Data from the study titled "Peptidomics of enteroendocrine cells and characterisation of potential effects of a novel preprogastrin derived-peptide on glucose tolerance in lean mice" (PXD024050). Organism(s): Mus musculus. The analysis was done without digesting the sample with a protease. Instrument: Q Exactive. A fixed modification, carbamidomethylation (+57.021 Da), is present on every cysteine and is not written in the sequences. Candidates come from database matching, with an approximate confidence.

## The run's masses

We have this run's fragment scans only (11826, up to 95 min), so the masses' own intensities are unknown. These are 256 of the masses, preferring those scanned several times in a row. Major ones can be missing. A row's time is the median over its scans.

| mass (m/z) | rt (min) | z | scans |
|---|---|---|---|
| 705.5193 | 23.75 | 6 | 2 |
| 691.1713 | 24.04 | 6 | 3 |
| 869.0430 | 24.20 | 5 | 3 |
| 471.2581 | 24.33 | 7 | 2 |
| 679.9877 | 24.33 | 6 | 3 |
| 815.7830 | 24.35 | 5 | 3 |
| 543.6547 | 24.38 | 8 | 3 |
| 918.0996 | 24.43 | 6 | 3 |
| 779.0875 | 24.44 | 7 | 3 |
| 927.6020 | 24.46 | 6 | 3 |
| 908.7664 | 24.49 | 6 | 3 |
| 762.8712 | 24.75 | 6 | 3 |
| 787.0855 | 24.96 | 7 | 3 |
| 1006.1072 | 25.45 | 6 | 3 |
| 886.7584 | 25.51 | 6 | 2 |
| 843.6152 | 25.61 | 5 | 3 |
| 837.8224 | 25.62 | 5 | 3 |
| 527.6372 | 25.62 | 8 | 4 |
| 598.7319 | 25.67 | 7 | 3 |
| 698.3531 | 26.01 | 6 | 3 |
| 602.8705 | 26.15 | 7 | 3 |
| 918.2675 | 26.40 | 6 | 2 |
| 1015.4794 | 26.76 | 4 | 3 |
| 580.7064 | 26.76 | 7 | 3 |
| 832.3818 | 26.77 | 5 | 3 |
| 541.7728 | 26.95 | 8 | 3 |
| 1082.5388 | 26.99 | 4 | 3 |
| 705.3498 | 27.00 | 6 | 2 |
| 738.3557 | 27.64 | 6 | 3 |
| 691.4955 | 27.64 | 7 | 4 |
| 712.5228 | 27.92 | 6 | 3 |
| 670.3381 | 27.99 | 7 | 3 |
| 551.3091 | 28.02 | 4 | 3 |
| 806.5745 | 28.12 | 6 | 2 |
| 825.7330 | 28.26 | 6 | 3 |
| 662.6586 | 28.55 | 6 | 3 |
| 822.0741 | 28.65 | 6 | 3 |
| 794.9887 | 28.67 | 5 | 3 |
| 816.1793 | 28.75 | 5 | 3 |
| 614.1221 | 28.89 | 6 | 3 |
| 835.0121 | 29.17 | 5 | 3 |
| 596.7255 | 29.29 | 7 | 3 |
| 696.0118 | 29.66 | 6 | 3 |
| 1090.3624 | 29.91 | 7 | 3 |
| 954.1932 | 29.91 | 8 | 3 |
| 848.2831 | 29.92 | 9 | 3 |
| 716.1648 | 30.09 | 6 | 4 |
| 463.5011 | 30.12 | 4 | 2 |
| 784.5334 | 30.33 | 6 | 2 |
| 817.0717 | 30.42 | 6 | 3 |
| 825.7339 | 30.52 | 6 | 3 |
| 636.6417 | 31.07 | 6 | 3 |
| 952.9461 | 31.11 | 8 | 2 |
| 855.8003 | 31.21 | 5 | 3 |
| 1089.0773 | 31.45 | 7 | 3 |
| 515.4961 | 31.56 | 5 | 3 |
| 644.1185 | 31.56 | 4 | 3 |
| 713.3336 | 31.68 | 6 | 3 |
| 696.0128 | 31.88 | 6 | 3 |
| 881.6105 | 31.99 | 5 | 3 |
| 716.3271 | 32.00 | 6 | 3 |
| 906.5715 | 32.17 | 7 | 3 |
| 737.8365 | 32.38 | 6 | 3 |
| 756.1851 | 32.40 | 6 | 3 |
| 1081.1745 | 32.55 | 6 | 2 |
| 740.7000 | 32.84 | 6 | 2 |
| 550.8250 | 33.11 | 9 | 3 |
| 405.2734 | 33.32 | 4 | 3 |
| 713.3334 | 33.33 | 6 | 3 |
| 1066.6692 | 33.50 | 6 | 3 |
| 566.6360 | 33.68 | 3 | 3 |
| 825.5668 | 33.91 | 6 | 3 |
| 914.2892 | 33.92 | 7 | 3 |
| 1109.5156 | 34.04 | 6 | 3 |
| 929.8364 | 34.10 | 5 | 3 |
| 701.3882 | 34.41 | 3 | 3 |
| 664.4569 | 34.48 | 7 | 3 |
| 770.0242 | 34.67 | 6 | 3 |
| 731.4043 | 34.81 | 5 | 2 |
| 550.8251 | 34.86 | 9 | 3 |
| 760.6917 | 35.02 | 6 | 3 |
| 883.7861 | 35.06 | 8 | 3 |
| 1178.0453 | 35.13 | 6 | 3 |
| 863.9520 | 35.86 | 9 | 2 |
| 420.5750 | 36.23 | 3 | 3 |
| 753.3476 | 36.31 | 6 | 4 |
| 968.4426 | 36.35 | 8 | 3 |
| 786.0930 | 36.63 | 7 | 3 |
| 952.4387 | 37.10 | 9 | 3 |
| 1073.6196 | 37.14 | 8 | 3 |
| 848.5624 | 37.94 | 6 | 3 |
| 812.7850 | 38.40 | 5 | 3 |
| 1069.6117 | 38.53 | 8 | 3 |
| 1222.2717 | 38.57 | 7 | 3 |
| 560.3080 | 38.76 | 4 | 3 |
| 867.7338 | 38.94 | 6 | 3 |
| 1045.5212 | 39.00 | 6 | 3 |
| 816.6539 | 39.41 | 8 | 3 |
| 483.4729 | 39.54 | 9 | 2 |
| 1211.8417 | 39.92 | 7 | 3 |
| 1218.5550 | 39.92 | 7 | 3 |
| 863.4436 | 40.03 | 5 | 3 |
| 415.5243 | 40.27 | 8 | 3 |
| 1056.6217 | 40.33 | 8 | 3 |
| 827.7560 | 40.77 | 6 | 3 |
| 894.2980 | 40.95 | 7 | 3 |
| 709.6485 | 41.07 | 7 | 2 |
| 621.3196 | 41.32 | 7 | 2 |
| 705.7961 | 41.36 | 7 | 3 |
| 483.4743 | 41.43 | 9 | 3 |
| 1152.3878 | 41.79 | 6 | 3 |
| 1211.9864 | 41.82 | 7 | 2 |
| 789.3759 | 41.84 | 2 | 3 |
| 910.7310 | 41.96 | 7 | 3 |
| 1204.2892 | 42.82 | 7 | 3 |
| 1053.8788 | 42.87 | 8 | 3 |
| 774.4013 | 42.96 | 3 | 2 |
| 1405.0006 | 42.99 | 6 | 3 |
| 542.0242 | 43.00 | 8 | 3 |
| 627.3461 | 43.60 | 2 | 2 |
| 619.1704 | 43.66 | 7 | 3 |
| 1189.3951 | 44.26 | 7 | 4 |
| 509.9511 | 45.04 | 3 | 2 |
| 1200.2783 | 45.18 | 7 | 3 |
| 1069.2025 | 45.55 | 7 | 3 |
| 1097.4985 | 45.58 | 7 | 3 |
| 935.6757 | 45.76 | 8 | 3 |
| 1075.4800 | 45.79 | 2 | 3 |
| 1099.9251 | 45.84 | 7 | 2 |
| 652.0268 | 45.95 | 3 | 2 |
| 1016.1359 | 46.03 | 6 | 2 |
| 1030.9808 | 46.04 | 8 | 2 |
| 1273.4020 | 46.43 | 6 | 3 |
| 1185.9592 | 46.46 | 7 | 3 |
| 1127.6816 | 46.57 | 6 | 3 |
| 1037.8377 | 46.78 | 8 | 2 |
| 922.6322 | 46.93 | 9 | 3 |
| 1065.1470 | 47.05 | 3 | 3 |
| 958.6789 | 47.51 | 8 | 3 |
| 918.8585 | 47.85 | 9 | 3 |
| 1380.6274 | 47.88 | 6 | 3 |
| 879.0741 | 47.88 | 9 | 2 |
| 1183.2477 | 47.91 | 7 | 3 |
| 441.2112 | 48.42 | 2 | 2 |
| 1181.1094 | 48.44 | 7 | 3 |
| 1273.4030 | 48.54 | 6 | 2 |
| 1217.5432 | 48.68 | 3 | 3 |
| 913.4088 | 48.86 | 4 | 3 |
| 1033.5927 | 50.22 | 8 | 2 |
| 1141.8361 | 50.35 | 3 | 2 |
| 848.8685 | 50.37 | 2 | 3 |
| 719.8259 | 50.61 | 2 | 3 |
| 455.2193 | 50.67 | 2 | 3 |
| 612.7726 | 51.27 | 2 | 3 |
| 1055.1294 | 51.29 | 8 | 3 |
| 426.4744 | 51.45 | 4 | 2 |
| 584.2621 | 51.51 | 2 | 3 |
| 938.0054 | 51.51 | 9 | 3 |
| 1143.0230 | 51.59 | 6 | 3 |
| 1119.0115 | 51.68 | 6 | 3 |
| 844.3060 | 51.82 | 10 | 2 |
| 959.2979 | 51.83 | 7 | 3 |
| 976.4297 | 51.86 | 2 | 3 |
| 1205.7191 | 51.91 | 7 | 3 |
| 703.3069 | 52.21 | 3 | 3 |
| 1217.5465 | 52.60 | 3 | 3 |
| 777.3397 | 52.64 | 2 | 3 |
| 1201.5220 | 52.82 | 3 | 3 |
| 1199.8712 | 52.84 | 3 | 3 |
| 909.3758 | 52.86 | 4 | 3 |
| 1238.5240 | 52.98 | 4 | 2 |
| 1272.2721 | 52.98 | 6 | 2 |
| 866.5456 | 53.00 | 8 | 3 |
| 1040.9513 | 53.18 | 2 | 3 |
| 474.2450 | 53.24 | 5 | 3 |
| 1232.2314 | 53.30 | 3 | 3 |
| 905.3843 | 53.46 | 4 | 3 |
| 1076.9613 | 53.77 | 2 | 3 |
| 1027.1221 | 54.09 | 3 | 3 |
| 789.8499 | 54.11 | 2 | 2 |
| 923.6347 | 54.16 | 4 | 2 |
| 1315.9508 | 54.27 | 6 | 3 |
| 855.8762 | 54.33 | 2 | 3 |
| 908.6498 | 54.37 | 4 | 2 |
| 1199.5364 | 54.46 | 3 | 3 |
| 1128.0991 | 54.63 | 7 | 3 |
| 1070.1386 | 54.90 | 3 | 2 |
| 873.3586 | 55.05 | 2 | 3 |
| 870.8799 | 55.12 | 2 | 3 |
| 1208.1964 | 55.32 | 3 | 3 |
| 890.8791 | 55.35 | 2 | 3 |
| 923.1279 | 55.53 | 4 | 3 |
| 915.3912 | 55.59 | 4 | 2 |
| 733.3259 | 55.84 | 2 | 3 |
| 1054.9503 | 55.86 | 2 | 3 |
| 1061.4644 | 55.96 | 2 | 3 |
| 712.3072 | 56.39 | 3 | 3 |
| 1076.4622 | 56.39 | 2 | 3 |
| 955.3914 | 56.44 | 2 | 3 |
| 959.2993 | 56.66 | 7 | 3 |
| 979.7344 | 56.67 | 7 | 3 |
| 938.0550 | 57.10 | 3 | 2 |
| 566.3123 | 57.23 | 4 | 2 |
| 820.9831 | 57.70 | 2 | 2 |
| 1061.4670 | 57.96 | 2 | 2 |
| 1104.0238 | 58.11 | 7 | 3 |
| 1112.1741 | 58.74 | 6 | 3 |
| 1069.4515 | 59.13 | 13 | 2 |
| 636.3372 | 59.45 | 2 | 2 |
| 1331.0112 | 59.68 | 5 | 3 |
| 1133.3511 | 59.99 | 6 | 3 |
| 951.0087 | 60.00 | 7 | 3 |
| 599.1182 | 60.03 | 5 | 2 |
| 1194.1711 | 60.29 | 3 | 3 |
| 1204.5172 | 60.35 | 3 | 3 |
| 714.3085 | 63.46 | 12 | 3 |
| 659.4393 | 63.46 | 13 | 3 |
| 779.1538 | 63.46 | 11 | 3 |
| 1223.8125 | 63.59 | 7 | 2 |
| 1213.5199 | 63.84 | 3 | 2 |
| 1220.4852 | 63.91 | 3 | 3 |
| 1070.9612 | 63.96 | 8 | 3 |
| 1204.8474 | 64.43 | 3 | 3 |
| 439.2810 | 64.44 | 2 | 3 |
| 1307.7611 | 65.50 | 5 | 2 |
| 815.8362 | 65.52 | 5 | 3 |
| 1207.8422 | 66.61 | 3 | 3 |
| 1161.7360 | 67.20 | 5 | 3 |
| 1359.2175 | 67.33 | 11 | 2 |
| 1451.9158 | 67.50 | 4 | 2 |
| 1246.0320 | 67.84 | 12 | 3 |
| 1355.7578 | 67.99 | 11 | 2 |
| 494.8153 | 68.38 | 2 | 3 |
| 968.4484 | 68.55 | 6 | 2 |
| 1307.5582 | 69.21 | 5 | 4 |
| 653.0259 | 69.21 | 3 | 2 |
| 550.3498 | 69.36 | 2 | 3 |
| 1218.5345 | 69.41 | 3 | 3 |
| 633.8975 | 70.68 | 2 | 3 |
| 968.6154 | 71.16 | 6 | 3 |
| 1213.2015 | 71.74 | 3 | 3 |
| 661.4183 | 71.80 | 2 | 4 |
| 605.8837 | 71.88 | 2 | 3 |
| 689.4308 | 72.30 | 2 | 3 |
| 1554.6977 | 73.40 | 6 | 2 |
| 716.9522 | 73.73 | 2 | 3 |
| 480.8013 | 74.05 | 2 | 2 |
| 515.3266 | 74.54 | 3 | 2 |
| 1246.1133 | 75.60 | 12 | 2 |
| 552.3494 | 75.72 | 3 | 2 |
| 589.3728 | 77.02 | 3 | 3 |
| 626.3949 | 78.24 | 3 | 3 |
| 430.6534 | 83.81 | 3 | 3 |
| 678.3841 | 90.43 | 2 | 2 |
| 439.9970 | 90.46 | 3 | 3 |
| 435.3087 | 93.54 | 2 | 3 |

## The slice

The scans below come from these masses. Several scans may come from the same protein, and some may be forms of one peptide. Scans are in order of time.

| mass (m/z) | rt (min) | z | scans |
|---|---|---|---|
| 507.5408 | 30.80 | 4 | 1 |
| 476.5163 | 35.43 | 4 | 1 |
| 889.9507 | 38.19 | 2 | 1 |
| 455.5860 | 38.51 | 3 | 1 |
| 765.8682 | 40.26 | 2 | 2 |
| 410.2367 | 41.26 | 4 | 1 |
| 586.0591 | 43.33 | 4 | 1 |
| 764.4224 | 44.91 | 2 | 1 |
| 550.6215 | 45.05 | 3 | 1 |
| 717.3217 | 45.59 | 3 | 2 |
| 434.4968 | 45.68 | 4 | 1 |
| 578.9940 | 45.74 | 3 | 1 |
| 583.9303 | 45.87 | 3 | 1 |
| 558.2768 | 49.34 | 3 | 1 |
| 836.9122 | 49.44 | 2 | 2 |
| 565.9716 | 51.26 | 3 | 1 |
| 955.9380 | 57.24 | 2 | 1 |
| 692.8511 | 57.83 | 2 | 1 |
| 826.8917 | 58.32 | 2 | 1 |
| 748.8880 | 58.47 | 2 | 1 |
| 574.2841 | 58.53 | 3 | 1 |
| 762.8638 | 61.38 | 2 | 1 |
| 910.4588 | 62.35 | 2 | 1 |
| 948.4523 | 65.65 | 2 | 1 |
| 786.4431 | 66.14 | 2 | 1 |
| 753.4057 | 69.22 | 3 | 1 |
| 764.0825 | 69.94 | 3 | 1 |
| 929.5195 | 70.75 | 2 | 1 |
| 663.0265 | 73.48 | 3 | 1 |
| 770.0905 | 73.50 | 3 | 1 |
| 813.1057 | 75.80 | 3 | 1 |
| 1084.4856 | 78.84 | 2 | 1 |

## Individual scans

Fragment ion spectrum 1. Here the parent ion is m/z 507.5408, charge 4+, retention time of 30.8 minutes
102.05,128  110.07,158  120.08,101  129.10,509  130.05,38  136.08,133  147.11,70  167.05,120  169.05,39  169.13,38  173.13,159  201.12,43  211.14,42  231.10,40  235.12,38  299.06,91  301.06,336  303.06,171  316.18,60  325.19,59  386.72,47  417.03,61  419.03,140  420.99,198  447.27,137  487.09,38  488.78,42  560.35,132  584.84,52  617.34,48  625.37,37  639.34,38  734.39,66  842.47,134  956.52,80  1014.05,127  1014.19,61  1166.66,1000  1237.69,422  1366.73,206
Sequences that fit:
1) HPVLLTEAPLNPKANREK (secure)
Matched peaks:
m/z 102.05: imm. E
m/z 110.07: imm. H
m/z 129.10: y1-H2O
m/z 147.11: y1
m/z 211.14: PL internal
m/z 231.10: TE internal
m/z 235.12: b2
m/z 316.18: b3-H2O
m/z 325.19: PLN internal
m/z 386.72: b7-H2O++
m/z 447.27: b4
m/z 560.35: b5
m/z 617.34: y5
m/z 734.39: y13++
m/z 842.47: y7
m/z 956.52: y8
m/z 1166.66: y10
m/z 1237.69: y11
m/z 1366.73: y12

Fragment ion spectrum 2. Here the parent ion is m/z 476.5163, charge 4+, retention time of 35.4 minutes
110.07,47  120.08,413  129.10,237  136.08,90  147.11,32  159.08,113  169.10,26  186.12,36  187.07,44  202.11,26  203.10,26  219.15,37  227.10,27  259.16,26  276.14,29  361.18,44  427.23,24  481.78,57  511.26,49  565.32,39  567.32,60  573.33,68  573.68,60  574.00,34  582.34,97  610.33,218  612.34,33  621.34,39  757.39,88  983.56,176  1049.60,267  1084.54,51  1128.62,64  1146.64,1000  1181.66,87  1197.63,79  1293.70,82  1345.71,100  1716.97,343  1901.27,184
Sequences that fit:
1) DAPRAVFPSIVGRPRHQ (probable)
Matched peaks:
m/z 110.07: imm. H
m/z 120.08: imm. F
m/z 159.08: a2
m/z 169.10: AP internal
m/z 187.07: b2
m/z 481.78: y8++
m/z 511.26: b5
m/z 565.32: y10-NH3++
m/z 582.34: a6
m/z 610.33: b6
m/z 757.39: b7
m/z 1049.60: y9
m/z 1146.64: y10
m/z 1293.70: y11
m/z 1716.97: y15

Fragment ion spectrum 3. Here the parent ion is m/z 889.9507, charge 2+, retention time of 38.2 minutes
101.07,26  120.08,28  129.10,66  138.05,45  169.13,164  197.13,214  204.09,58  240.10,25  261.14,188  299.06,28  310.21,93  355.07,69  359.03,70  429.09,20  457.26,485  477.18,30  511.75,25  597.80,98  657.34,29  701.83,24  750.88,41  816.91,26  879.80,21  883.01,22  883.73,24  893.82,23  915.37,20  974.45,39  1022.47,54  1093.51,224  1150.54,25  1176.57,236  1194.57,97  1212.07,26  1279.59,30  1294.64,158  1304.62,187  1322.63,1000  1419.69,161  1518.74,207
Sequences that fit:
1) NPPRPETTEATQPVLE (probable)
Matched peaks:
m/z 101.07: imm. Q
m/z 169.13: PV-CO internal
m/z 197.13: PV internal
m/z 261.14: y2
m/z 310.21: PVL internal
m/z 457.26: y4
m/z 511.75: b9++
m/z 597.80: b11++
m/z 701.83: b13-NH3++
m/z 750.88: b14-H2O++
m/z 1022.47: b9
m/z 1093.51: b10
m/z 1176.57: b11-H2O
m/z 1194.57: b11
m/z 1294.64: a12
m/z 1304.62: b12-H2O
m/z 1322.63: b12
m/z 1419.69: b13
m/z 1518.74: b14

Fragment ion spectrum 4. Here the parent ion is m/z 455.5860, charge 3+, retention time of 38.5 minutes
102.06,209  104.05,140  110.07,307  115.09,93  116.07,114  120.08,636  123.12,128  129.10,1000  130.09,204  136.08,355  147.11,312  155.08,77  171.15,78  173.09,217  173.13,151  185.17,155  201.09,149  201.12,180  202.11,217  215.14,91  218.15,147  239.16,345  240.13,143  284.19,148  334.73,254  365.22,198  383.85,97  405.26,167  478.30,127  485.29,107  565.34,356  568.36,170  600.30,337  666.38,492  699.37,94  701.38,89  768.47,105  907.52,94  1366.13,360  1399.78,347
Sequences that fit:
1) AEEKAAVTSLFAK (secure)
Matched peaks:
m/z 102.06: imm. E
m/z 120.08: imm. F
m/z 129.10: y1-H2O
m/z 130.09: y1-NH3
m/z 147.11: y1
m/z 173.09: a2
m/z 201.09: b2
m/z 201.12: y2-NH3
m/z 218.15: y2
m/z 365.22: y3
m/z 478.30: y4
m/z 565.34: y5
m/z 600.30: b6
m/z 666.38: y6
m/z 699.37: b7
m/z 907.52: y9

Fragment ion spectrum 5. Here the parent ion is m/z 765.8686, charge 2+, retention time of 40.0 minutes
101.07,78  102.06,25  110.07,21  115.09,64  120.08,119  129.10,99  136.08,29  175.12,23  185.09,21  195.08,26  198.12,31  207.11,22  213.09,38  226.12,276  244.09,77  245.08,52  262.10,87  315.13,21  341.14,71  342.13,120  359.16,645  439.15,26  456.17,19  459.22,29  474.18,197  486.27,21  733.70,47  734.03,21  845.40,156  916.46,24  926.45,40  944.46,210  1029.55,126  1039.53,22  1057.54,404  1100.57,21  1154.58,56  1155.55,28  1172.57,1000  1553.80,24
Sequences that fit:
1) ESIRETEVIDPQD (secure)
Matched peaks:
m/z 101.07: imm. Q
m/z 102.06: a1
m/z 185.09: DP-CO internal
m/z 198.12: PQ-CO internal
m/z 213.09: DP internal
m/z 226.12: PQ internal
m/z 244.09: y2-H2O
m/z 245.08: y2-NH3
m/z 262.10: y2
m/z 341.14: y3-H2O
m/z 342.13: y3-NH3
m/z 359.16: y3
m/z 456.17: y4-H2O
m/z 474.18: y4
m/z 486.27: b4
m/z 845.40: b7
m/z 926.45: b8-H2O
m/z 944.46: b8
m/z 1029.55: a9
m/z 1039.53: b9-H2O
m/z 1057.54: b9
m/z 1155.55: b10-NH3
m/z 1172.57: b10

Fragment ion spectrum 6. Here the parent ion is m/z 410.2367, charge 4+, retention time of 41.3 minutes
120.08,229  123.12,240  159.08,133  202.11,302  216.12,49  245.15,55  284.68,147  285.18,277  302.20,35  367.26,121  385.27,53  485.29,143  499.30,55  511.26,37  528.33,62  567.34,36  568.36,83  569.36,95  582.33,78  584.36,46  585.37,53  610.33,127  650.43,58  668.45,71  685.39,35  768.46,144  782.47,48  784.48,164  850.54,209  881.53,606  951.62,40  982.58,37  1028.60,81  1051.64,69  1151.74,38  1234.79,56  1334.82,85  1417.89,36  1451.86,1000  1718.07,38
Against scan 2, this peptide measures about 265.12 Da lighter. Shared peaks include scan 2's b5 and b6. Moved by the same mass: scan 2's y9 to 784.48 (y7 here), y10 to 881.53 (y8 here), y11 to 1028.60 (y9 here), y15 to 1451.86 (y13 here).
Sequences that fit:
1) DAPRAVFPSIVGRPR (secure)
Matched peaks:
m/z 120.08: imm. F
m/z 159.08: a2
m/z 485.29: y4
m/z 511.26: b5
m/z 582.33: a6
m/z 584.36: y5
m/z 610.33: b6
m/z 784.48: y7
m/z 881.53: y8
m/z 1028.60: y9
m/z 1451.86: y13

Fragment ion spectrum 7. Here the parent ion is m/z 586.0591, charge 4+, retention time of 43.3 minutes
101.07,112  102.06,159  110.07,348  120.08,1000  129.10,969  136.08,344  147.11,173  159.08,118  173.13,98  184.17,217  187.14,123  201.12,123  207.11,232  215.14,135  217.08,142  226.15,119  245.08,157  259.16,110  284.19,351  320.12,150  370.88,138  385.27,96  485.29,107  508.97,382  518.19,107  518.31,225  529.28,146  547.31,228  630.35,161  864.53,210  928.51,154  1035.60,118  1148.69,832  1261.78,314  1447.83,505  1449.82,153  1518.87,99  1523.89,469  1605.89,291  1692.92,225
Sequences that fit:
1) ESFGDLSSADAILGNPKVKAHGK (probable)
Matched peaks:
m/z 102.06: a1
m/z 110.07: imm. H
m/z 120.08: imm. F
m/z 129.10: y1-H2O
m/z 147.11: y1
m/z 159.08: SA internal
m/z 173.13: LS-CO internal
m/z 201.12: LS internal
m/z 217.08: b2
m/z 226.15: PK internal
m/z 320.12: FGD internal
m/z 518.19: b5-H2O
m/z 518.31: y10++
m/z 864.53: y8
m/z 1035.60: y10
m/z 1148.69: y11
m/z 1261.78: y12
m/z 1447.83: y14
m/z 1518.87: y15
m/z 1605.89: y16
m/z 1692.92: y17

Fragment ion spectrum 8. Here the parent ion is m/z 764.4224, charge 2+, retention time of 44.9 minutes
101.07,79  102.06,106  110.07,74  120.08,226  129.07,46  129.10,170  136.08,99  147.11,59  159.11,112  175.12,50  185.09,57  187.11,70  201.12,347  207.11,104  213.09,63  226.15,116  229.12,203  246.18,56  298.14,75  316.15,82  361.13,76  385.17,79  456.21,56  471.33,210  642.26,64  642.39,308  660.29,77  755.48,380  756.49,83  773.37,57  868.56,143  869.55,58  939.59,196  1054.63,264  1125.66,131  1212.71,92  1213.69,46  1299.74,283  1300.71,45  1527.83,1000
Sequences that fit:
1) DLSSADAILGNPKVK (secure)
Matched peaks:
m/z 129.10: y1-H2O
m/z 147.11: y1
m/z 201.12: a2
m/z 226.15: PK internal
m/z 229.12: b2
m/z 246.18: y2
m/z 298.14: b3-H2O
m/z 316.15: b3
m/z 361.13: SSAD internal
m/z 385.17: b4-H2O
m/z 456.21: b5-H2O
m/z 471.33: y4
m/z 642.39: y6
m/z 660.29: b7
m/z 755.48: y7
m/z 773.37: b8
m/z 868.56: y8
m/z 939.59: y9
m/z 1054.63: y10
m/z 1125.66: y11
m/z 1299.74: y13
m/z 1527.83: parent

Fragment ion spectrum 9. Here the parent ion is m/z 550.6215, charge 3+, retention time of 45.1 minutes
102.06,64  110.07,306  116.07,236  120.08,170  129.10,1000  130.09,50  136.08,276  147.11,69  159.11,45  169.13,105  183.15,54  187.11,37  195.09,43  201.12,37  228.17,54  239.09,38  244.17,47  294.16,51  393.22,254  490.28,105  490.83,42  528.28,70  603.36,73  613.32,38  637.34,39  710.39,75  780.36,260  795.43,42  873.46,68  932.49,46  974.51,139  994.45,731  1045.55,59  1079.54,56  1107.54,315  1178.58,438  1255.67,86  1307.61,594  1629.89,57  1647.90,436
Sequences that fit:
1) [Acetyl]-SRELHDVDLAEVKP (secure)
Matched peaks:
m/z 102.06: a1
m/z 110.07: imm. H
m/z 116.07: y1
m/z 228.17: VK internal
m/z 244.17: y2
m/z 528.28: b4
m/z 780.36: b6
m/z 994.45: b8
m/z 1107.54: b9
m/z 1178.58: b10
m/z 1307.61: b11

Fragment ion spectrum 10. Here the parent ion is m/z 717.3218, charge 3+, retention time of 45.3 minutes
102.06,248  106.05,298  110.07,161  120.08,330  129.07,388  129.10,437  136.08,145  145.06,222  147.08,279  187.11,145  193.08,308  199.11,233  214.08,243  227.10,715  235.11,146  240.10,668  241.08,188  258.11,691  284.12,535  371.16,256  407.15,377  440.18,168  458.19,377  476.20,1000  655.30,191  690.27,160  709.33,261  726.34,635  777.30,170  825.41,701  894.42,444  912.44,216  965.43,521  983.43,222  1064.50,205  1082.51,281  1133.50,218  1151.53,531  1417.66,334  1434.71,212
Sequences that fit:
1) EQPGKEDQAVSVSFGDPEGSS (probable)
Matched peaks:
m/z 102.06: a1
m/z 106.05: y1
m/z 120.08: imm. F
m/z 145.06: GS internal
m/z 187.11: VS internal
m/z 193.08: y2
m/z 199.11: PE-CO internal
m/z 227.10: PE internal
m/z 235.11: SF internal
m/z 240.10: b2-H2O
m/z 241.08: b2-NH3
m/z 258.11: b2
m/z 284.12: PEG internal
m/z 371.16: PEGS internal
m/z 407.15: SFGD internal
m/z 458.19: y5-H2O
m/z 476.20: y5
m/z 655.30: PGKEDQ internal
m/z 777.30: y8-H2O
m/z 965.43: b9-H2O
m/z 983.43: b9
m/z 1064.50: b10-H2O
m/z 1082.51: b10
m/z 1151.53: b11-H2O

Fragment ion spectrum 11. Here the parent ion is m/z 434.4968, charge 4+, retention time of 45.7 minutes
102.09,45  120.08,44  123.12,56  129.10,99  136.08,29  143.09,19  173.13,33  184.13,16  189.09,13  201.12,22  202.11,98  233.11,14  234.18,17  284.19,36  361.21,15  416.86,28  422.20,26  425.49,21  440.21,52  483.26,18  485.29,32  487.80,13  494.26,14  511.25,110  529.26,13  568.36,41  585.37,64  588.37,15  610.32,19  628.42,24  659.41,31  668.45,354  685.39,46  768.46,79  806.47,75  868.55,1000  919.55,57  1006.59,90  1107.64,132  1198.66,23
Sequences that fit:
1) EEKAAVTSLFAKVKVD (secure)
Matched peaks:
m/z 120.08: imm. F
m/z 233.11: y2
m/z 361.21: y3
m/z 440.21: b4-H2O
m/z 511.25: b5-H2O
m/z 529.26: b5
m/z 588.37: y5
m/z 610.32: b6-H2O
m/z 659.41: y6
m/z 806.47: y7
m/z 919.55: y8
m/z 1006.59: y9
m/z 1107.64: y10

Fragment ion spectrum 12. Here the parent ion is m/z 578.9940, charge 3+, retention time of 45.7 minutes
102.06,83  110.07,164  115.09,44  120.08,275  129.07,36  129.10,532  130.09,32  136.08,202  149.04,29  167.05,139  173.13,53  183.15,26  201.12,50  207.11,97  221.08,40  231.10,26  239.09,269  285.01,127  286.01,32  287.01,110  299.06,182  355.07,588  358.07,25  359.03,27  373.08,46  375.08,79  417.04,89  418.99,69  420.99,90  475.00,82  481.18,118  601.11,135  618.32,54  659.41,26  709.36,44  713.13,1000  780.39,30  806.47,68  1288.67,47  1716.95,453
Sequences that fit:
1) EEKAAVTSLFAKVKVD (uncertain)
Matched peaks:
m/z 102.06: a1
m/z 120.08: imm. F
m/z 231.10: a2
m/z 659.41: y6
m/z 806.47: y7

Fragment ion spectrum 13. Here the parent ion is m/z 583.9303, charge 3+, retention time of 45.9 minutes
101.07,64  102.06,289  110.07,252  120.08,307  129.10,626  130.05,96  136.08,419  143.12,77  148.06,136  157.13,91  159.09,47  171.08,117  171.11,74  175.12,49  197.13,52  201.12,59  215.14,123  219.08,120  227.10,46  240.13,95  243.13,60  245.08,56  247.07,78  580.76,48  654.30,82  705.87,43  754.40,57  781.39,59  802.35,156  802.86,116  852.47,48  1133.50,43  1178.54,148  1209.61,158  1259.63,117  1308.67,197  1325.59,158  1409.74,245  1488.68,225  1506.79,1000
Sequences that fit:
1) DMEKIWHHTFYNE (secure)
Matched peaks:
m/z 102.06: imm. E
m/z 110.07: imm. H
m/z 120.08: imm. F
m/z 130.05: y1-H2O
m/z 136.08: imm. Y
m/z 148.06: y1
m/z 159.09: imm. W
m/z 219.08: a2
m/z 245.08: y2-NH3
m/z 247.07: b2
m/z 580.76: b9-H2O++
m/z 654.30: b10-H2O++
m/z 1133.50: y8
m/z 1178.54: b9
m/z 1325.59: b10
m/z 1488.68: b11

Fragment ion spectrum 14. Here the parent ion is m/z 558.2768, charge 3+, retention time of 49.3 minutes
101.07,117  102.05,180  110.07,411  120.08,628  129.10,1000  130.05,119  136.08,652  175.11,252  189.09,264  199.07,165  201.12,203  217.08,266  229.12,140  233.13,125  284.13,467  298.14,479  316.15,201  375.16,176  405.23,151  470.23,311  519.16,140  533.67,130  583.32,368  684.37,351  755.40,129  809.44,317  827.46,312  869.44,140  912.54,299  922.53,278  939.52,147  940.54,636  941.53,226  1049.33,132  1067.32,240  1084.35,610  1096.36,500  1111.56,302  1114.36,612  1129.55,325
Sequences that fit:
1) DTVVEPYNATLSVHQ (secure)
Matched peaks:
m/z 101.07: imm. Q
m/z 102.05: imm. E
m/z 110.07: imm. H
m/z 130.05: y1-NH3
m/z 136.08: imm. Y
m/z 189.09: a2
m/z 199.07: b2-H2O
m/z 217.08: b2
m/z 284.13: y2
m/z 298.14: b3-H2O
m/z 316.15: b3
m/z 375.16: PYN internal
m/z 470.23: y4
m/z 583.32: y5
m/z 684.37: y6
m/z 755.40: y7
m/z 869.44: y8
m/z 1111.56: y10-H2O
m/z 1129.55: y10

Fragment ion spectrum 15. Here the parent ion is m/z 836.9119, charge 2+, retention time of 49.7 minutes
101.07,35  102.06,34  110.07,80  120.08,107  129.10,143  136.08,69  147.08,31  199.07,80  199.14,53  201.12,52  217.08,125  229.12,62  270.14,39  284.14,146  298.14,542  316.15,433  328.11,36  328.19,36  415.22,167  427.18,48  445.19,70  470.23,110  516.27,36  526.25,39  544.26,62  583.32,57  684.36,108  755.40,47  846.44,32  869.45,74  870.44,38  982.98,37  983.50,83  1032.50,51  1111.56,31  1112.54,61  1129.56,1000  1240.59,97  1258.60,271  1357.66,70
Same neutral mass as scan 14, at another charge and at about the same time. Shared peaks include that scan's b3, y2, y4, y5, y6, y7, y8 and y10.
Sequences that fit:
1) DTVVEPYNATLSVHQ (secure)
Matched peaks:
m/z 101.07: imm. Q
m/z 102.06: imm. E
m/z 110.07: imm. H
m/z 136.08: imm. Y
m/z 147.08: y1
m/z 199.07: b2-H2O
m/z 199.14: VV internal
m/z 201.12: TV internal
m/z 217.08: b2
m/z 229.12: VE internal
m/z 284.14: y2
m/z 298.14: b3-H2O
m/z 316.15: b3
m/z 328.19: VVE internal
m/z 415.22: b4
m/z 470.23: y4
m/z 516.27: a5
m/z 526.25: b5-H2O
m/z 544.26: b5
m/z 583.32: y5
m/z 684.36: y6
m/z 755.40: y7
m/z 869.45: y8
m/z 1032.50: y9
m/z 1111.56: y10-H2O
m/z 1112.54: y10-NH3
m/z 1129.56: y10
m/z 1240.59: y11-H2O
m/z 1258.60: y11
m/z 1357.66: y12

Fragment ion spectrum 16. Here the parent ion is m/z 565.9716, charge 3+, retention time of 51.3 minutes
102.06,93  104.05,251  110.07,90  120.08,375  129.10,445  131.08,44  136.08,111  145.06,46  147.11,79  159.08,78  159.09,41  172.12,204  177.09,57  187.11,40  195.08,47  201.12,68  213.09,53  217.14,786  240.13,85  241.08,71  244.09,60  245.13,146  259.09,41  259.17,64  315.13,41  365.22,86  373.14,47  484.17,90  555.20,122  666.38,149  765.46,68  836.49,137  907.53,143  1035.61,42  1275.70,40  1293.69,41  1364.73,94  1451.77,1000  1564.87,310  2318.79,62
Compared with scan 4, the neutral mass is about 331.16 Da heavier. The peaks in common include that scan's y1, y3, y6 and y9.
Sequences that fit:
1) MLSAEEKAAVTSLFAK (secure)
Matched peaks:
m/z 102.06: imm. E
m/z 104.05: imm. M
m/z 120.08: imm. F
m/z 129.10: y1-H2O
m/z 131.08: SA-CO internal
m/z 147.11: y1
m/z 159.08: SA internal
m/z 201.12: y2-NH3
m/z 217.14: a2
m/z 241.08: EE-H2O internal
m/z 245.13: b2
m/z 259.09: EE internal
m/z 365.22: y3
m/z 666.38: y6
m/z 765.46: y7
m/z 836.49: y8
m/z 907.53: y9
m/z 1035.61: y10
m/z 1275.70: y12-H2O
m/z 1293.69: y12
m/z 1364.73: y13
m/z 1451.77: y14
m/z 1564.87: y15

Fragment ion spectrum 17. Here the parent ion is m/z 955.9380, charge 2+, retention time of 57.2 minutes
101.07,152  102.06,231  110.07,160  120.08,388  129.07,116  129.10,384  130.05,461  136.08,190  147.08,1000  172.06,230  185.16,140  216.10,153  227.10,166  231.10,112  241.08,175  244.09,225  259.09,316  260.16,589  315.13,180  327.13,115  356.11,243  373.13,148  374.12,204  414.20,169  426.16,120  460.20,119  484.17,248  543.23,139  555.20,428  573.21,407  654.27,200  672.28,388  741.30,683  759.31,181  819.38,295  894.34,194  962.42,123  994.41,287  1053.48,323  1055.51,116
Sequences that fit:
1) EEDQAVSVSFGGTEGSALQ (secure)
Matched peaks:
m/z 101.07: imm. Q
m/z 102.06: a1
m/z 120.08: imm. F
m/z 129.07: y1-H2O
m/z 130.05: y1-NH3
m/z 147.08: y1
m/z 216.10: GGT internal
m/z 231.10: a2
m/z 241.08: b2-H2O
m/z 244.09: DQ internal
m/z 259.09: b2
m/z 260.16: y2
m/z 315.13: DQA internal
m/z 356.11: b3-H2O
m/z 373.13: EDQ internal
m/z 374.12: b3
m/z 414.20: DQAV internal
m/z 484.17: b4-H2O
m/z 555.20: b5-H2O
m/z 573.21: b5
m/z 654.27: b6-H2O
m/z 672.28: b6
m/z 741.30: b7-H2O
m/z 759.31: b7
m/z 819.38: y9
m/z 1053.48: y11

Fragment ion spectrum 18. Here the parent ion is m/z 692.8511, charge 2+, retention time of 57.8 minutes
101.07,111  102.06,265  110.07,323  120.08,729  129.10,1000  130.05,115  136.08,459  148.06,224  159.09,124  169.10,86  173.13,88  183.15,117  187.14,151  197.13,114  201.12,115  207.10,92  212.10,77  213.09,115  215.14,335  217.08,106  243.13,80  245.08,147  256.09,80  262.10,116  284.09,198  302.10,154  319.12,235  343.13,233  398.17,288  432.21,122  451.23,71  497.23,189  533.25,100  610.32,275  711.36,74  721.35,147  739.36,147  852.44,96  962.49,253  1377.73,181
Sequences that fit:
1) ELPDGQVITIGNE (secure)
Matched peaks:
m/z 101.07: imm. Q
m/z 102.06: a1
m/z 130.05: y1-H2O
m/z 148.06: y1
m/z 215.14: a2
m/z 243.13: b2
m/z 245.08: y2-NH3
m/z 262.10: y2
m/z 302.10: y3-NH3
m/z 319.12: y3
m/z 398.17: PDGQ internal
m/z 432.21: y4
m/z 497.23: PDGQV internal
m/z 533.25: y5
m/z 610.32: PDGQVI internal
m/z 711.36: a7
m/z 721.35: b7-H2O
m/z 739.36: b7
m/z 852.44: b8

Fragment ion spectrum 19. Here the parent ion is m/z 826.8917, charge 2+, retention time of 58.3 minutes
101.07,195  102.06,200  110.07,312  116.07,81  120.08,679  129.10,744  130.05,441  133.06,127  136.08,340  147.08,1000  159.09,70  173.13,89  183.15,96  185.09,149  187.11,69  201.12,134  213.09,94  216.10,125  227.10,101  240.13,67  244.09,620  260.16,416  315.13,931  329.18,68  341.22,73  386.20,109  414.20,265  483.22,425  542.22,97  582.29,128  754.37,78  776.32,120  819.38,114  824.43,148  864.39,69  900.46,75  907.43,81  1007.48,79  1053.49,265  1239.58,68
Relative to scan 17, this peptide measures about 258.09 Da lighter. The peaks in common include scan 17's y1, y2, y9 and y11. Moved by the same mass: scan 17's b5 to 315.13 (b3 here).
Sequences that fit:
1) DQAVSVSFGGTEGSALQ (probable)
Matched peaks:
m/z 101.07: imm. Q
m/z 102.06: imm. E
m/z 120.08: imm. F
m/z 130.05: y1-NH3
m/z 147.08: y1
m/z 187.11: VS internal
m/z 216.10: a2
m/z 244.09: b2
m/z 260.16: y2
m/z 315.13: b3
m/z 329.18: GSAL internal
m/z 386.20: a4
m/z 414.20: b4
m/z 483.22: b5-H2O
m/z 582.29: b6-H2O
m/z 819.38: y9
m/z 1053.49: y11
m/z 1239.58: y13

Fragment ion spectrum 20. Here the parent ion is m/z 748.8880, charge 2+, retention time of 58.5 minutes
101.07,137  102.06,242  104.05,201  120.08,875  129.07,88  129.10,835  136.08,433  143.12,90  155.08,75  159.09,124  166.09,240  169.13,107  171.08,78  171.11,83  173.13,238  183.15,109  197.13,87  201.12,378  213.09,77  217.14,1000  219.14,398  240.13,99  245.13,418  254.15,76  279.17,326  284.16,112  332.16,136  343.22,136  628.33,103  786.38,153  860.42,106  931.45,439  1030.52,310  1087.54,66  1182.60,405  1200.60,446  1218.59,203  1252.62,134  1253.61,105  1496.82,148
Relative to scan 16, the neutral mass is about 199.13 Da lighter. Recurring here: scan 16's b2. Moved by the same mass: that scan's y3 to 166.09 (y1 here), y14 to 1252.62 (y12 here).
Sequences that fit:
1) MLSAEEKAAVTSLF (secure)
Matched peaks:
m/z 102.06: imm. E
m/z 104.05: imm. M
m/z 120.08: imm. F
m/z 143.12: AV-CO internal
m/z 166.09: y1
m/z 171.11: AV internal
m/z 173.13: LS-CO internal
m/z 201.12: LS internal
m/z 217.14: a2
m/z 245.13: b2
m/z 279.17: y2
m/z 332.16: b3
m/z 860.42: b8
m/z 931.45: b9
m/z 1030.52: b10
m/z 1200.60: b12-H2O
m/z 1218.59: b12
m/z 1252.62: y12

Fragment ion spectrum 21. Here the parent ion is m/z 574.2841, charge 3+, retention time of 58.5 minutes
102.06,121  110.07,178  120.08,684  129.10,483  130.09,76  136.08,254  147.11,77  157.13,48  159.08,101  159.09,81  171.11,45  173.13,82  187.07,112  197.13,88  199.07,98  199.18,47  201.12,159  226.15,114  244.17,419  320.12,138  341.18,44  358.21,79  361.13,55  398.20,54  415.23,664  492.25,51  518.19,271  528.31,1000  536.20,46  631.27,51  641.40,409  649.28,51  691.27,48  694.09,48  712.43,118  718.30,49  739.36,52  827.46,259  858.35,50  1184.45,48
Against scan 7, this peptide measures about 620.38 Da lighter. The peaks in common include that scan's y1. Shifted by that mass: that scan's y8 to 244.17 (y2 here), y10 to 415.23 (y4 here), y11 to 528.31 (y5 here), y12 to 641.40 (y6 here), y14 to 827.46 (y8 here).
Sequences that fit:
1) ESFGDLSSADAILGNPK (secure)
Matched peaks:
m/z 102.06: a1
m/z 120.08: imm. F
m/z 129.10: y1-H2O
m/z 130.09: y1-NH3
m/z 147.11: y1
m/z 159.08: SA internal
m/z 171.11: LG internal
m/z 173.13: LS-CO internal
m/z 187.07: AD internal
m/z 199.07: b2-H2O
m/z 201.12: LS internal
m/z 226.15: y2-H2O
m/z 244.17: y2
m/z 320.12: FGD internal
m/z 341.18: y3-NH3
m/z 358.21: y3
m/z 361.13: SSAD internal
m/z 398.20: y4-NH3
m/z 415.23: y4
m/z 518.19: b5-H2O
m/z 528.31: y5
m/z 536.20: b5
m/z 631.27: b6-H2O
m/z 641.40: y6
m/z 649.28: b6
m/z 712.43: y7
m/z 718.30: b7-H2O
m/z 827.46: y8

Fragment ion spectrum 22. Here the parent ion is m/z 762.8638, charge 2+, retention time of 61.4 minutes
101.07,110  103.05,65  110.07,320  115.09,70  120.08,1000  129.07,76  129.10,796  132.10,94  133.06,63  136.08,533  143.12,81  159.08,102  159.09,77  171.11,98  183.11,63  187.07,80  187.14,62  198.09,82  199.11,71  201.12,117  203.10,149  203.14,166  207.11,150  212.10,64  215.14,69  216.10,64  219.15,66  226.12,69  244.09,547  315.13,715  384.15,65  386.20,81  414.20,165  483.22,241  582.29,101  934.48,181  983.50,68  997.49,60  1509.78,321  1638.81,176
Compared with scan 19, this peptide measures about 128.06 Da lighter. The peaks in common include scan 19's b2, b3 and b4. Moved by the same mass: scan 19's y2 to 132.10 (y1 here).
Sequences that fit:
1) DQAVSVSFGGTEGSAL (probable)
Matched peaks:
m/z 101.07: imm. Q
m/z 120.08: imm. F
m/z 132.10: y1
m/z 143.12: AV-CO internal
m/z 159.08: GT internal
m/z 171.11: AV internal
m/z 187.07: EG internal
m/z 203.14: y2
m/z 216.10: a2
m/z 244.09: b2
m/z 315.13: b3
m/z 386.20: a4
m/z 414.20: b4
m/z 483.22: b5-H2O
m/z 582.29: b6-H2O

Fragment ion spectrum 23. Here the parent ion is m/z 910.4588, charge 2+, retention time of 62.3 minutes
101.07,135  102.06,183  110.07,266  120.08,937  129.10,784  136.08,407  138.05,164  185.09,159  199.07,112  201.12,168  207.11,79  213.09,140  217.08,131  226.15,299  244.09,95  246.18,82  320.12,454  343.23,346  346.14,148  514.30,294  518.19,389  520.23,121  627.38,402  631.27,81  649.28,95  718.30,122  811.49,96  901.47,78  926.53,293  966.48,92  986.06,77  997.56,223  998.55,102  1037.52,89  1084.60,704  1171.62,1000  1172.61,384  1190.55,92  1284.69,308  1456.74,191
Compared with scan 21, this peptide measures about 99.07 Da heavier. The peaks in common include scan 21's b6. Shifted by that mass: scan 21's y1 to 246.18 (y2 here), y2 to 343.23 (y3 here), y4 to 514.30 (y5 here), y5 to 627.38 (y6 here), y7 to 811.49 (y8 here).
Sequences that fit:
1) ESFGDLSSADAILGNPKV (secure)
Matched peaks:
m/z 102.06: a1
m/z 120.08: imm. F
m/z 199.07: b2-H2O
m/z 201.12: LS internal
m/z 217.08: b2
m/z 226.15: PK internal
m/z 246.18: y2
m/z 320.12: FGD internal
m/z 343.23: y3
m/z 346.14: b3-H2O
m/z 514.30: y5
m/z 518.19: b5-H2O
m/z 627.38: y6
m/z 631.27: b6-H2O
m/z 649.28: b6
m/z 718.30: b7-H2O
m/z 811.49: y8
m/z 926.53: y9
m/z 997.56: y10
m/z 1084.60: y11
m/z 1171.62: y12
m/z 1284.69: y13
m/z 1456.74: y15

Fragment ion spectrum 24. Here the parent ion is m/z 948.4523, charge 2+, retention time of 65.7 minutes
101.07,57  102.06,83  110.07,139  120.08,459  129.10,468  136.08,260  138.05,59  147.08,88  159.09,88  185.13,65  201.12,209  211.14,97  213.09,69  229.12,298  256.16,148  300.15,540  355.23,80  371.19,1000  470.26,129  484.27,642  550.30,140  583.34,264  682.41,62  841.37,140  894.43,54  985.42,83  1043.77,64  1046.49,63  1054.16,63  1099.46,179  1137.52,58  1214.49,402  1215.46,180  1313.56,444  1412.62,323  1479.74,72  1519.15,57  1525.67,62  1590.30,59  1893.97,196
Sequences that fit:
1) DIAALVVDNGSGMCKAGFA (secure)
Matched peaks:
m/z 120.08: imm. F
m/z 185.13: IA internal
m/z 201.12: a2
m/z 229.12: b2
m/z 256.16: IAA internal
m/z 300.15: b3
m/z 355.23: AALV internal
m/z 371.19: b4
m/z 484.27: b5
m/z 583.34: b6
m/z 682.41: b7
m/z 841.37: y8
m/z 985.42: y10
m/z 1099.46: y11
m/z 1214.49: y12
m/z 1313.56: y13
m/z 1412.62: y14

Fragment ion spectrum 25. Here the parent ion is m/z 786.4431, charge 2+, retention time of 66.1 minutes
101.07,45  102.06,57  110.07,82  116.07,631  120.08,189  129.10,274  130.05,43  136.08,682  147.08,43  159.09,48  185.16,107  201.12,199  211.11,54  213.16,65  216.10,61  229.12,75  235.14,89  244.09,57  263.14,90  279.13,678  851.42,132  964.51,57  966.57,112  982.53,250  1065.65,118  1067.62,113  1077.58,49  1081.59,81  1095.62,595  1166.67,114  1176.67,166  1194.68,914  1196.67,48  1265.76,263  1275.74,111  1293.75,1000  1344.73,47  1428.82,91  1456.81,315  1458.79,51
Sequences that fit:
1) EVGGEALGRLLVVYP (probable)
Matched peaks:
m/z 102.06: a1
m/z 116.07: y1
m/z 136.08: imm. Y
m/z 185.16: LV-CO internal
m/z 201.12: a2
m/z 211.11: b2-H2O
m/z 213.16: LV internal
m/z 229.12: b2
m/z 235.14: VY-CO internal
m/z 244.09: GGE internal
m/z 263.14: VY internal
m/z 279.13: y2
m/z 964.51: b10-H2O
m/z 982.53: b10
m/z 1067.62: a11
m/z 1095.62: b11
m/z 1176.67: b12-H2O
m/z 1194.68: b12
m/z 1265.76: a13
m/z 1275.74: b13-H2O
m/z 1293.75: b13
m/z 1428.82: a14
m/z 1456.81: b14

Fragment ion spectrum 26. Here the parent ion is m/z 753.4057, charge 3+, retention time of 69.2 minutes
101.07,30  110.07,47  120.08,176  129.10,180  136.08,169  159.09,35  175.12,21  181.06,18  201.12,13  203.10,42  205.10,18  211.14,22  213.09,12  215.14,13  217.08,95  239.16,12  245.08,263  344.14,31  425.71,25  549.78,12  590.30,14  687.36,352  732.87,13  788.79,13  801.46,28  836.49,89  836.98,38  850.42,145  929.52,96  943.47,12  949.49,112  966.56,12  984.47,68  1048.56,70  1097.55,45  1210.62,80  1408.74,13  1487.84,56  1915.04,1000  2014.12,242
Sequences that fit:
1) DEVGGEALGRLLVVYPWTQR (secure)
Matched peaks:
m/z 101.07: imm. Q
m/z 136.08: imm. Y
m/z 159.09: imm. W
m/z 175.12: y1
m/z 217.08: a2
m/z 245.08: b2
m/z 344.14: b3
m/z 425.71: y6++
m/z 590.30: y4
m/z 687.36: y5
m/z 836.49: y14++
m/z 850.42: y6
m/z 929.52: y16++
m/z 949.49: y7
m/z 984.47: b10
m/z 1048.56: y8
m/z 1097.55: b11
m/z 1210.62: b12
m/z 1487.84: y12
m/z 1915.04: y17
m/z 2014.12: y18

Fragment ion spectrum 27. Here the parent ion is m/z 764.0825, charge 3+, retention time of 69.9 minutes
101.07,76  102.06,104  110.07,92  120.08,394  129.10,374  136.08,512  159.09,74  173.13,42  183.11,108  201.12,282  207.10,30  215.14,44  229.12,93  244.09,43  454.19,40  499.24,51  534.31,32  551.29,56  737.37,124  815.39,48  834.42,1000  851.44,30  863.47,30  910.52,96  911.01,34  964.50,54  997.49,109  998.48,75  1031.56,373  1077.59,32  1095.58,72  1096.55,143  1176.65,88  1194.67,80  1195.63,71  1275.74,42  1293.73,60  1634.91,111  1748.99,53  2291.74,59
Against scan 25, this peptide measures about 718.35 Da heavier. Shared peaks include that scan's b2, b12 and b13. Shifted by that mass: that scan's y1 to 834.42 (y6 here), y2 to 997.49 (y7 here).
Sequences that fit:
1) EVGGEALGRLLVVYPWTQRF (probable)
Matched peaks:
m/z 101.07: imm. Q
m/z 102.06: a1
m/z 120.08: imm. F
m/z 136.08: imm. Y
m/z 159.09: imm. W
m/z 201.12: a2
m/z 229.12: b2
m/z 244.09: GGE internal
m/z 454.19: b5-H2O
m/z 499.24: y7++
m/z 551.29: y4
m/z 737.37: y5
m/z 834.42: y6
m/z 851.44: b9-H2O
m/z 964.50: b10-H2O
m/z 997.49: y7
m/z 1031.56: y18++
m/z 1077.59: b11-H2O
m/z 1096.55: y8
m/z 1176.65: b12-H2O
m/z 1194.67: b12
m/z 1195.63: y9
m/z 1275.74: b13-H2O
m/z 1293.73: b13
m/z 1634.91: y13

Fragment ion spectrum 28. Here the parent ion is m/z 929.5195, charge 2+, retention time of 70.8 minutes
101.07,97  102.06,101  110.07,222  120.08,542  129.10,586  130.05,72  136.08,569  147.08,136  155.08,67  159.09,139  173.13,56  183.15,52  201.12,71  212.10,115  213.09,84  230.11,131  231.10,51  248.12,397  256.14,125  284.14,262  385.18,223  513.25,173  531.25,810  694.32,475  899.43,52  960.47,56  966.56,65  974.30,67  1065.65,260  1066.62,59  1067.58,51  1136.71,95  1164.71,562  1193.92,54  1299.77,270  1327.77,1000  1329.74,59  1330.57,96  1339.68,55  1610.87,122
Sequences that fit:
1) VGGEALGRLLVVYPWTQ (probable)
Matched peaks:
m/z 101.07: imm. Q
m/z 102.06: imm. E
m/z 129.10: a2
m/z 130.05: y1-NH3
m/z 136.08: imm. Y
m/z 147.08: y1
m/z 159.09: imm. W
m/z 230.11: y2-H2O
m/z 231.10: y2-NH3
m/z 248.12: y2
m/z 256.14: PW-CO internal
m/z 284.14: PW internal
m/z 385.18: PWT internal
m/z 513.25: y4-H2O
m/z 531.25: y4
m/z 694.32: y5
m/z 1065.65: b11
m/z 1136.71: a12
m/z 1164.71: b12
m/z 1299.77: a13
m/z 1327.77: b13

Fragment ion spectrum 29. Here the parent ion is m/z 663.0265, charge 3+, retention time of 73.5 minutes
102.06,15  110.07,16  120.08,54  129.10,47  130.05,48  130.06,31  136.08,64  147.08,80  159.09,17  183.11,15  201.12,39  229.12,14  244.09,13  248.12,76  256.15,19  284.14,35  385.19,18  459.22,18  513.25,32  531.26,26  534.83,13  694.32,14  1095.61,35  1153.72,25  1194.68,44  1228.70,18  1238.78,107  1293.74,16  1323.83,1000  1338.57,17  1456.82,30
Against scan 28, the neutral mass is about 129.03 Da heavier. Recurring here: scan 28's y1, y2, y4 and y5. Shifted by that mass: that scan's b11 to 1194.68 (b12 here), b12 to 1293.74 (b13 here), b13 to 1456.82 (b14 here).
Sequences that fit:
1) EVGGEALGRLLVVYPWTQ (probable)
Matched peaks:
m/z 102.06: a1
m/z 130.05: y1-NH3
m/z 136.08: imm. Y
m/z 147.08: y1
m/z 159.09: imm. W
m/z 201.12: a2
m/z 229.12: b2
m/z 244.09: GGE internal
m/z 248.12: y2
m/z 385.19: PWT internal
m/z 513.25: y4-H2O
m/z 531.26: y4
m/z 694.32: y5
m/z 1095.61: b11
m/z 1194.68: b12
m/z 1293.74: b13
m/z 1456.82: b14

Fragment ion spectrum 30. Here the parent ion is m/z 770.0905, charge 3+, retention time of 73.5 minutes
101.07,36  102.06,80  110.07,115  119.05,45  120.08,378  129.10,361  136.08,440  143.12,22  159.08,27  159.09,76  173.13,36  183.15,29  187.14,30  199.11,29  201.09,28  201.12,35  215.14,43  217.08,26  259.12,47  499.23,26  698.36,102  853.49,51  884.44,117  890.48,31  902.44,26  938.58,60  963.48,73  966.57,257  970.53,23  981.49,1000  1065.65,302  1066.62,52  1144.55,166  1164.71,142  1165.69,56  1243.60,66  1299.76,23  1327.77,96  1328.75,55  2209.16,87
Relative to scan 28, the neutral mass is about 450.23 Da heavier. Shared peaks include that scan's b11, b12 and b13. Moved by the same mass: scan 28's y2 to 698.36 (y5 here), y4 to 981.49 (y7 here), y5 to 1144.55 (y8 here).
Sequences that fit:
1) VGGEALGRLLVVYPWTQRFF (probable)
Matched peaks:
m/z 101.07: imm. Q
m/z 102.06: imm. E
m/z 120.08: imm. F
m/z 129.10: a2
m/z 136.08: imm. Y
m/z 159.09: imm. W
m/z 201.09: EA internal
m/z 698.36: y5
m/z 853.49: b9
m/z 884.44: y6
m/z 938.58: a10
m/z 963.48: y7-H2O
m/z 966.57: b10
m/z 981.49: y7
m/z 1065.65: b11
m/z 1144.55: y8
m/z 1164.71: b12
m/z 1243.60: y9
m/z 1327.77: b13
m/z 2209.16: y19

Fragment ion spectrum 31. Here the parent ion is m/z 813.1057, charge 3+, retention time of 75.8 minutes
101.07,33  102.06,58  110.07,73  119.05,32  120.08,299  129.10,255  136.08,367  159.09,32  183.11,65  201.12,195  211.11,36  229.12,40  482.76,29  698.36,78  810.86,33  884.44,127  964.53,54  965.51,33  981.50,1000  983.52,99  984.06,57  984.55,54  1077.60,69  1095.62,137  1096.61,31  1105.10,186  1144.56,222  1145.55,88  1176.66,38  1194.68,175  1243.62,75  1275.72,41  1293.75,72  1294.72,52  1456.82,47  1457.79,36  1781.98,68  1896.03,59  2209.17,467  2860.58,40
Compared with scan 30, this peptide measures about 129.05 Da heavier. Recurring here: that scan's y5, y6, y7, y8, y9 and y19. Moved by the same mass: scan 30's b10 to 1095.62 (b11 here), b11 to 1194.68 (b12 here), b12 to 1293.75 (b13 here), b13 to 1456.82 (b14 here).
Sequences that fit:
1) EVGGEALGRLLVVYPWTQRFF (probable)
Matched peaks:
m/z 101.07: imm. Q
m/z 102.06: a1
m/z 120.08: imm. F
m/z 136.08: imm. Y
m/z 159.09: imm. W
m/z 201.12: a2
m/z 211.11: b2-H2O
m/z 229.12: b2
m/z 482.76: b10-H2O++
m/z 698.36: y5
m/z 884.44: y6
m/z 964.53: b10-H2O
m/z 965.51: b10-NH3
m/z 981.50: y7
m/z 1077.60: b11-H2O
m/z 1095.62: b11
m/z 1096.61: y19-NH3++
m/z 1105.10: y19++
m/z 1144.56: y8
m/z 1176.66: b12-H2O
m/z 1194.68: b12
m/z 1243.62: y9
m/z 1275.72: b13-H2O
m/z 1293.75: b13
m/z 1456.82: b14
m/z 1781.98: y14
m/z 2209.17: y19

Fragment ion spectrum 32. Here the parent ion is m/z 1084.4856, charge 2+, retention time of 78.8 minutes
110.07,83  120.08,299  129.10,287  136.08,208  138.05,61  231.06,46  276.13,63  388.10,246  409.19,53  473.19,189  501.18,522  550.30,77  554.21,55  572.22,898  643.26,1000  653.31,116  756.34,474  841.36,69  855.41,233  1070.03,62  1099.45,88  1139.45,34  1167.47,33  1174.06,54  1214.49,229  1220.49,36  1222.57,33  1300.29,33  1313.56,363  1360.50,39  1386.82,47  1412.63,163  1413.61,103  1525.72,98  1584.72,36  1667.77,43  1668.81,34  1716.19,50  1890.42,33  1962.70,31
Against scan 24, this peptide measures about 272.07 Da heavier. The peaks in common include scan 24's y8, y12, y13 and y14. Moved by the same mass: that scan's b2 to 501.18 (b4 here), b3 to 572.22 (b5 here), b4 to 643.26 (b6 here), b5 to 756.34 (b7 here), b6 to 855.41 (b8 here).
Sequences that fit:
1) [Acetyl]-DDDIAALVVDNGSGMCKAGFA (secure)
Matched peaks:
m/z 120.08: imm. F
m/z 231.06: DD internal
m/z 276.13: y3-H2O
m/z 388.10: b3
m/z 473.19: a4
m/z 501.18: b4
m/z 554.21: b5-H2O
m/z 572.22: b5
m/z 643.26: b6
m/z 653.31: y6
m/z 756.34: b7
m/z 841.36: y8
m/z 855.41: b8
m/z 1214.49: y12
m/z 1222.57: b12-H2O
m/z 1313.56: y13
m/z 1412.63: y14
m/z 1525.72: y15
m/z 1667.77: y17

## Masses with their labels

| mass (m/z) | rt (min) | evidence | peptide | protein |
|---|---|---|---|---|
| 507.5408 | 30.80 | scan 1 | HPVLLTEAPLNPKANREK | Actb (or a close relative) |
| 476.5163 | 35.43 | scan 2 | DAPRAVFPSIVGRPRHQ | Actb (or a close relative) |
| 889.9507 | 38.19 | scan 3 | NPPRPETTEATQPVLE | Clca4a |
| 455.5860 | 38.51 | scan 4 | AEEKAAVTSLFAK | Hemoglobin fetal subunit beta (P02081) of Bos taurus (or a close relative), a contaminant |
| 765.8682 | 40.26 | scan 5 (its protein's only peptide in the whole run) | ESIRETEVIDPQD | Sdc4 (rests on one peptide) |
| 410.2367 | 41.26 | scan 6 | DAPRAVFPSIVGRPR | Actb (or a close relative) |
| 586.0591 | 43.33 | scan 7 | ESFGDLSSADAILGNPKVKAHGK | Hemoglobin fetal subunit beta (P02081) of Bos taurus (or a close relative), a contaminant |
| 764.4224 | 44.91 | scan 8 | DLSSADAILGNPKVK | Hemoglobin fetal subunit beta (P02081) of Bos taurus (or a close relative), a contaminant |
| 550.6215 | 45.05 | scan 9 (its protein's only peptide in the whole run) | [Acetyl]-SRELHDVDLAEVKP | Ndrg1 (rests on one peptide) |
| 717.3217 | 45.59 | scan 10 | EQPGKEDQAVSVSFGDPEGSS | Defa23 (or a close relative) |
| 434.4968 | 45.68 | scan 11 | EEKAAVTSLFAKVKVD | Hemoglobin fetal subunit beta (P02081) of Bos taurus (or a close relative), a contaminant |
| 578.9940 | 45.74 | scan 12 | EEKAAVTSLFAKVKVD (uncertain) | Hemoglobin fetal subunit beta (P02081) of Bos taurus (or a close relative), a contaminant, if the peptide is right |
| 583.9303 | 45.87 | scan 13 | DMEKIWHHTFYNE | Actb (or a close relative) |
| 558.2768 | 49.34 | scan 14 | DTVVEPYNATLSVHQ | Tubb4b (or a close relative) |
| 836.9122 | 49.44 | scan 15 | DTVVEPYNATLSVHQ | Tubb4b (or a close relative) |
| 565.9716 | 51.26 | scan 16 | MLSAEEKAAVTSLFAK | Hemoglobin fetal subunit beta (P02081) of Bos taurus (or a close relative), a contaminant |
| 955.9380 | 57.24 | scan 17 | EEDQAVSVSFGGTEGSALQ | Defa29 |
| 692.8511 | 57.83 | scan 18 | ELPDGQVITIGNE | Actb (or a close relative) |
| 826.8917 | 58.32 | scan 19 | DQAVSVSFGGTEGSALQ | Defa29 |
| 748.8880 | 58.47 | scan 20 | MLSAEEKAAVTSLF | Hemoglobin fetal subunit beta (P02081) of Bos taurus (or a close relative), a contaminant |
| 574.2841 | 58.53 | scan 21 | ESFGDLSSADAILGNPK | Hemoglobin fetal subunit beta (P02081) of Bos taurus (or a close relative), a contaminant |
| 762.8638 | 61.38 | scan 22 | DQAVSVSFGGTEGSAL | Defa29 |
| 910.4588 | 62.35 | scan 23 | ESFGDLSSADAILGNPKV | Hemoglobin fetal subunit beta (P02081) of Bos taurus (or a close relative), a contaminant |
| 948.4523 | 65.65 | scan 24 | DIAALVVDNGSGMCKAGFA | Actb |
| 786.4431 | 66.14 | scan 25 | EVGGEALGRLLVVYP | Hemoglobin fetal subunit beta (P02081) of Bos taurus (or a close relative), a contaminant |
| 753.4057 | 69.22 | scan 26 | DEVGGEALGRLLVVYPWTQR | Hemoglobin fetal subunit beta (P02081) of Bos taurus (or a close relative), a contaminant |
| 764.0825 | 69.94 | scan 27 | EVGGEALGRLLVVYPWTQRF | Hemoglobin fetal subunit beta (P02081) of Bos taurus (or a close relative), a contaminant |
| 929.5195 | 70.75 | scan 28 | VGGEALGRLLVVYPWTQ | Hemoglobin fetal subunit beta (P02081) of Bos taurus (or a close relative), a contaminant |
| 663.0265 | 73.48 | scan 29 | EVGGEALGRLLVVYPWTQ | Hemoglobin fetal subunit beta (P02081) of Bos taurus (or a close relative), a contaminant |
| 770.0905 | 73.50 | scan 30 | VGGEALGRLLVVYPWTQRFF | Hemoglobin fetal subunit beta (P02081) of Bos taurus (or a close relative), a contaminant |
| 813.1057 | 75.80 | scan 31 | EVGGEALGRLLVVYPWTQRFF | Hemoglobin fetal subunit beta (P02081) of Bos taurus (or a close relative), a contaminant |
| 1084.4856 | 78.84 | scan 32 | [Acetyl]-DDDIAALVVDNGSGMCKAGFA | Actb |

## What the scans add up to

- Scans 1, 2, 6, 13, 18, 24 and 32: 7 peptides of Actin, cytoplasmic 1 (Actb, P60710). These scans cover residues 2-22, 25-41, 81-93, 101-118 and 241-253 of its 375 residues. 5 of the peptides could also come from a close relative.
- Scans 4, 7, 8, 11, 16, 20, 21, 23, 25, 26, 27, 28, 29, 30 and 31: 15 peptides of Hemoglobin fetal subunit beta (P02081, Bos taurus), a common contaminant. These scans cover residues 1-64 of its 145 residues. 4 of the peptides could also come from a close relative. Scan 12 may belong here too.
- Scans 17, 19 and 22: 3 peptides of Alpha-defensin 29 (Defa29, P17533). These scans cover residues 37-55 of its 116 residues.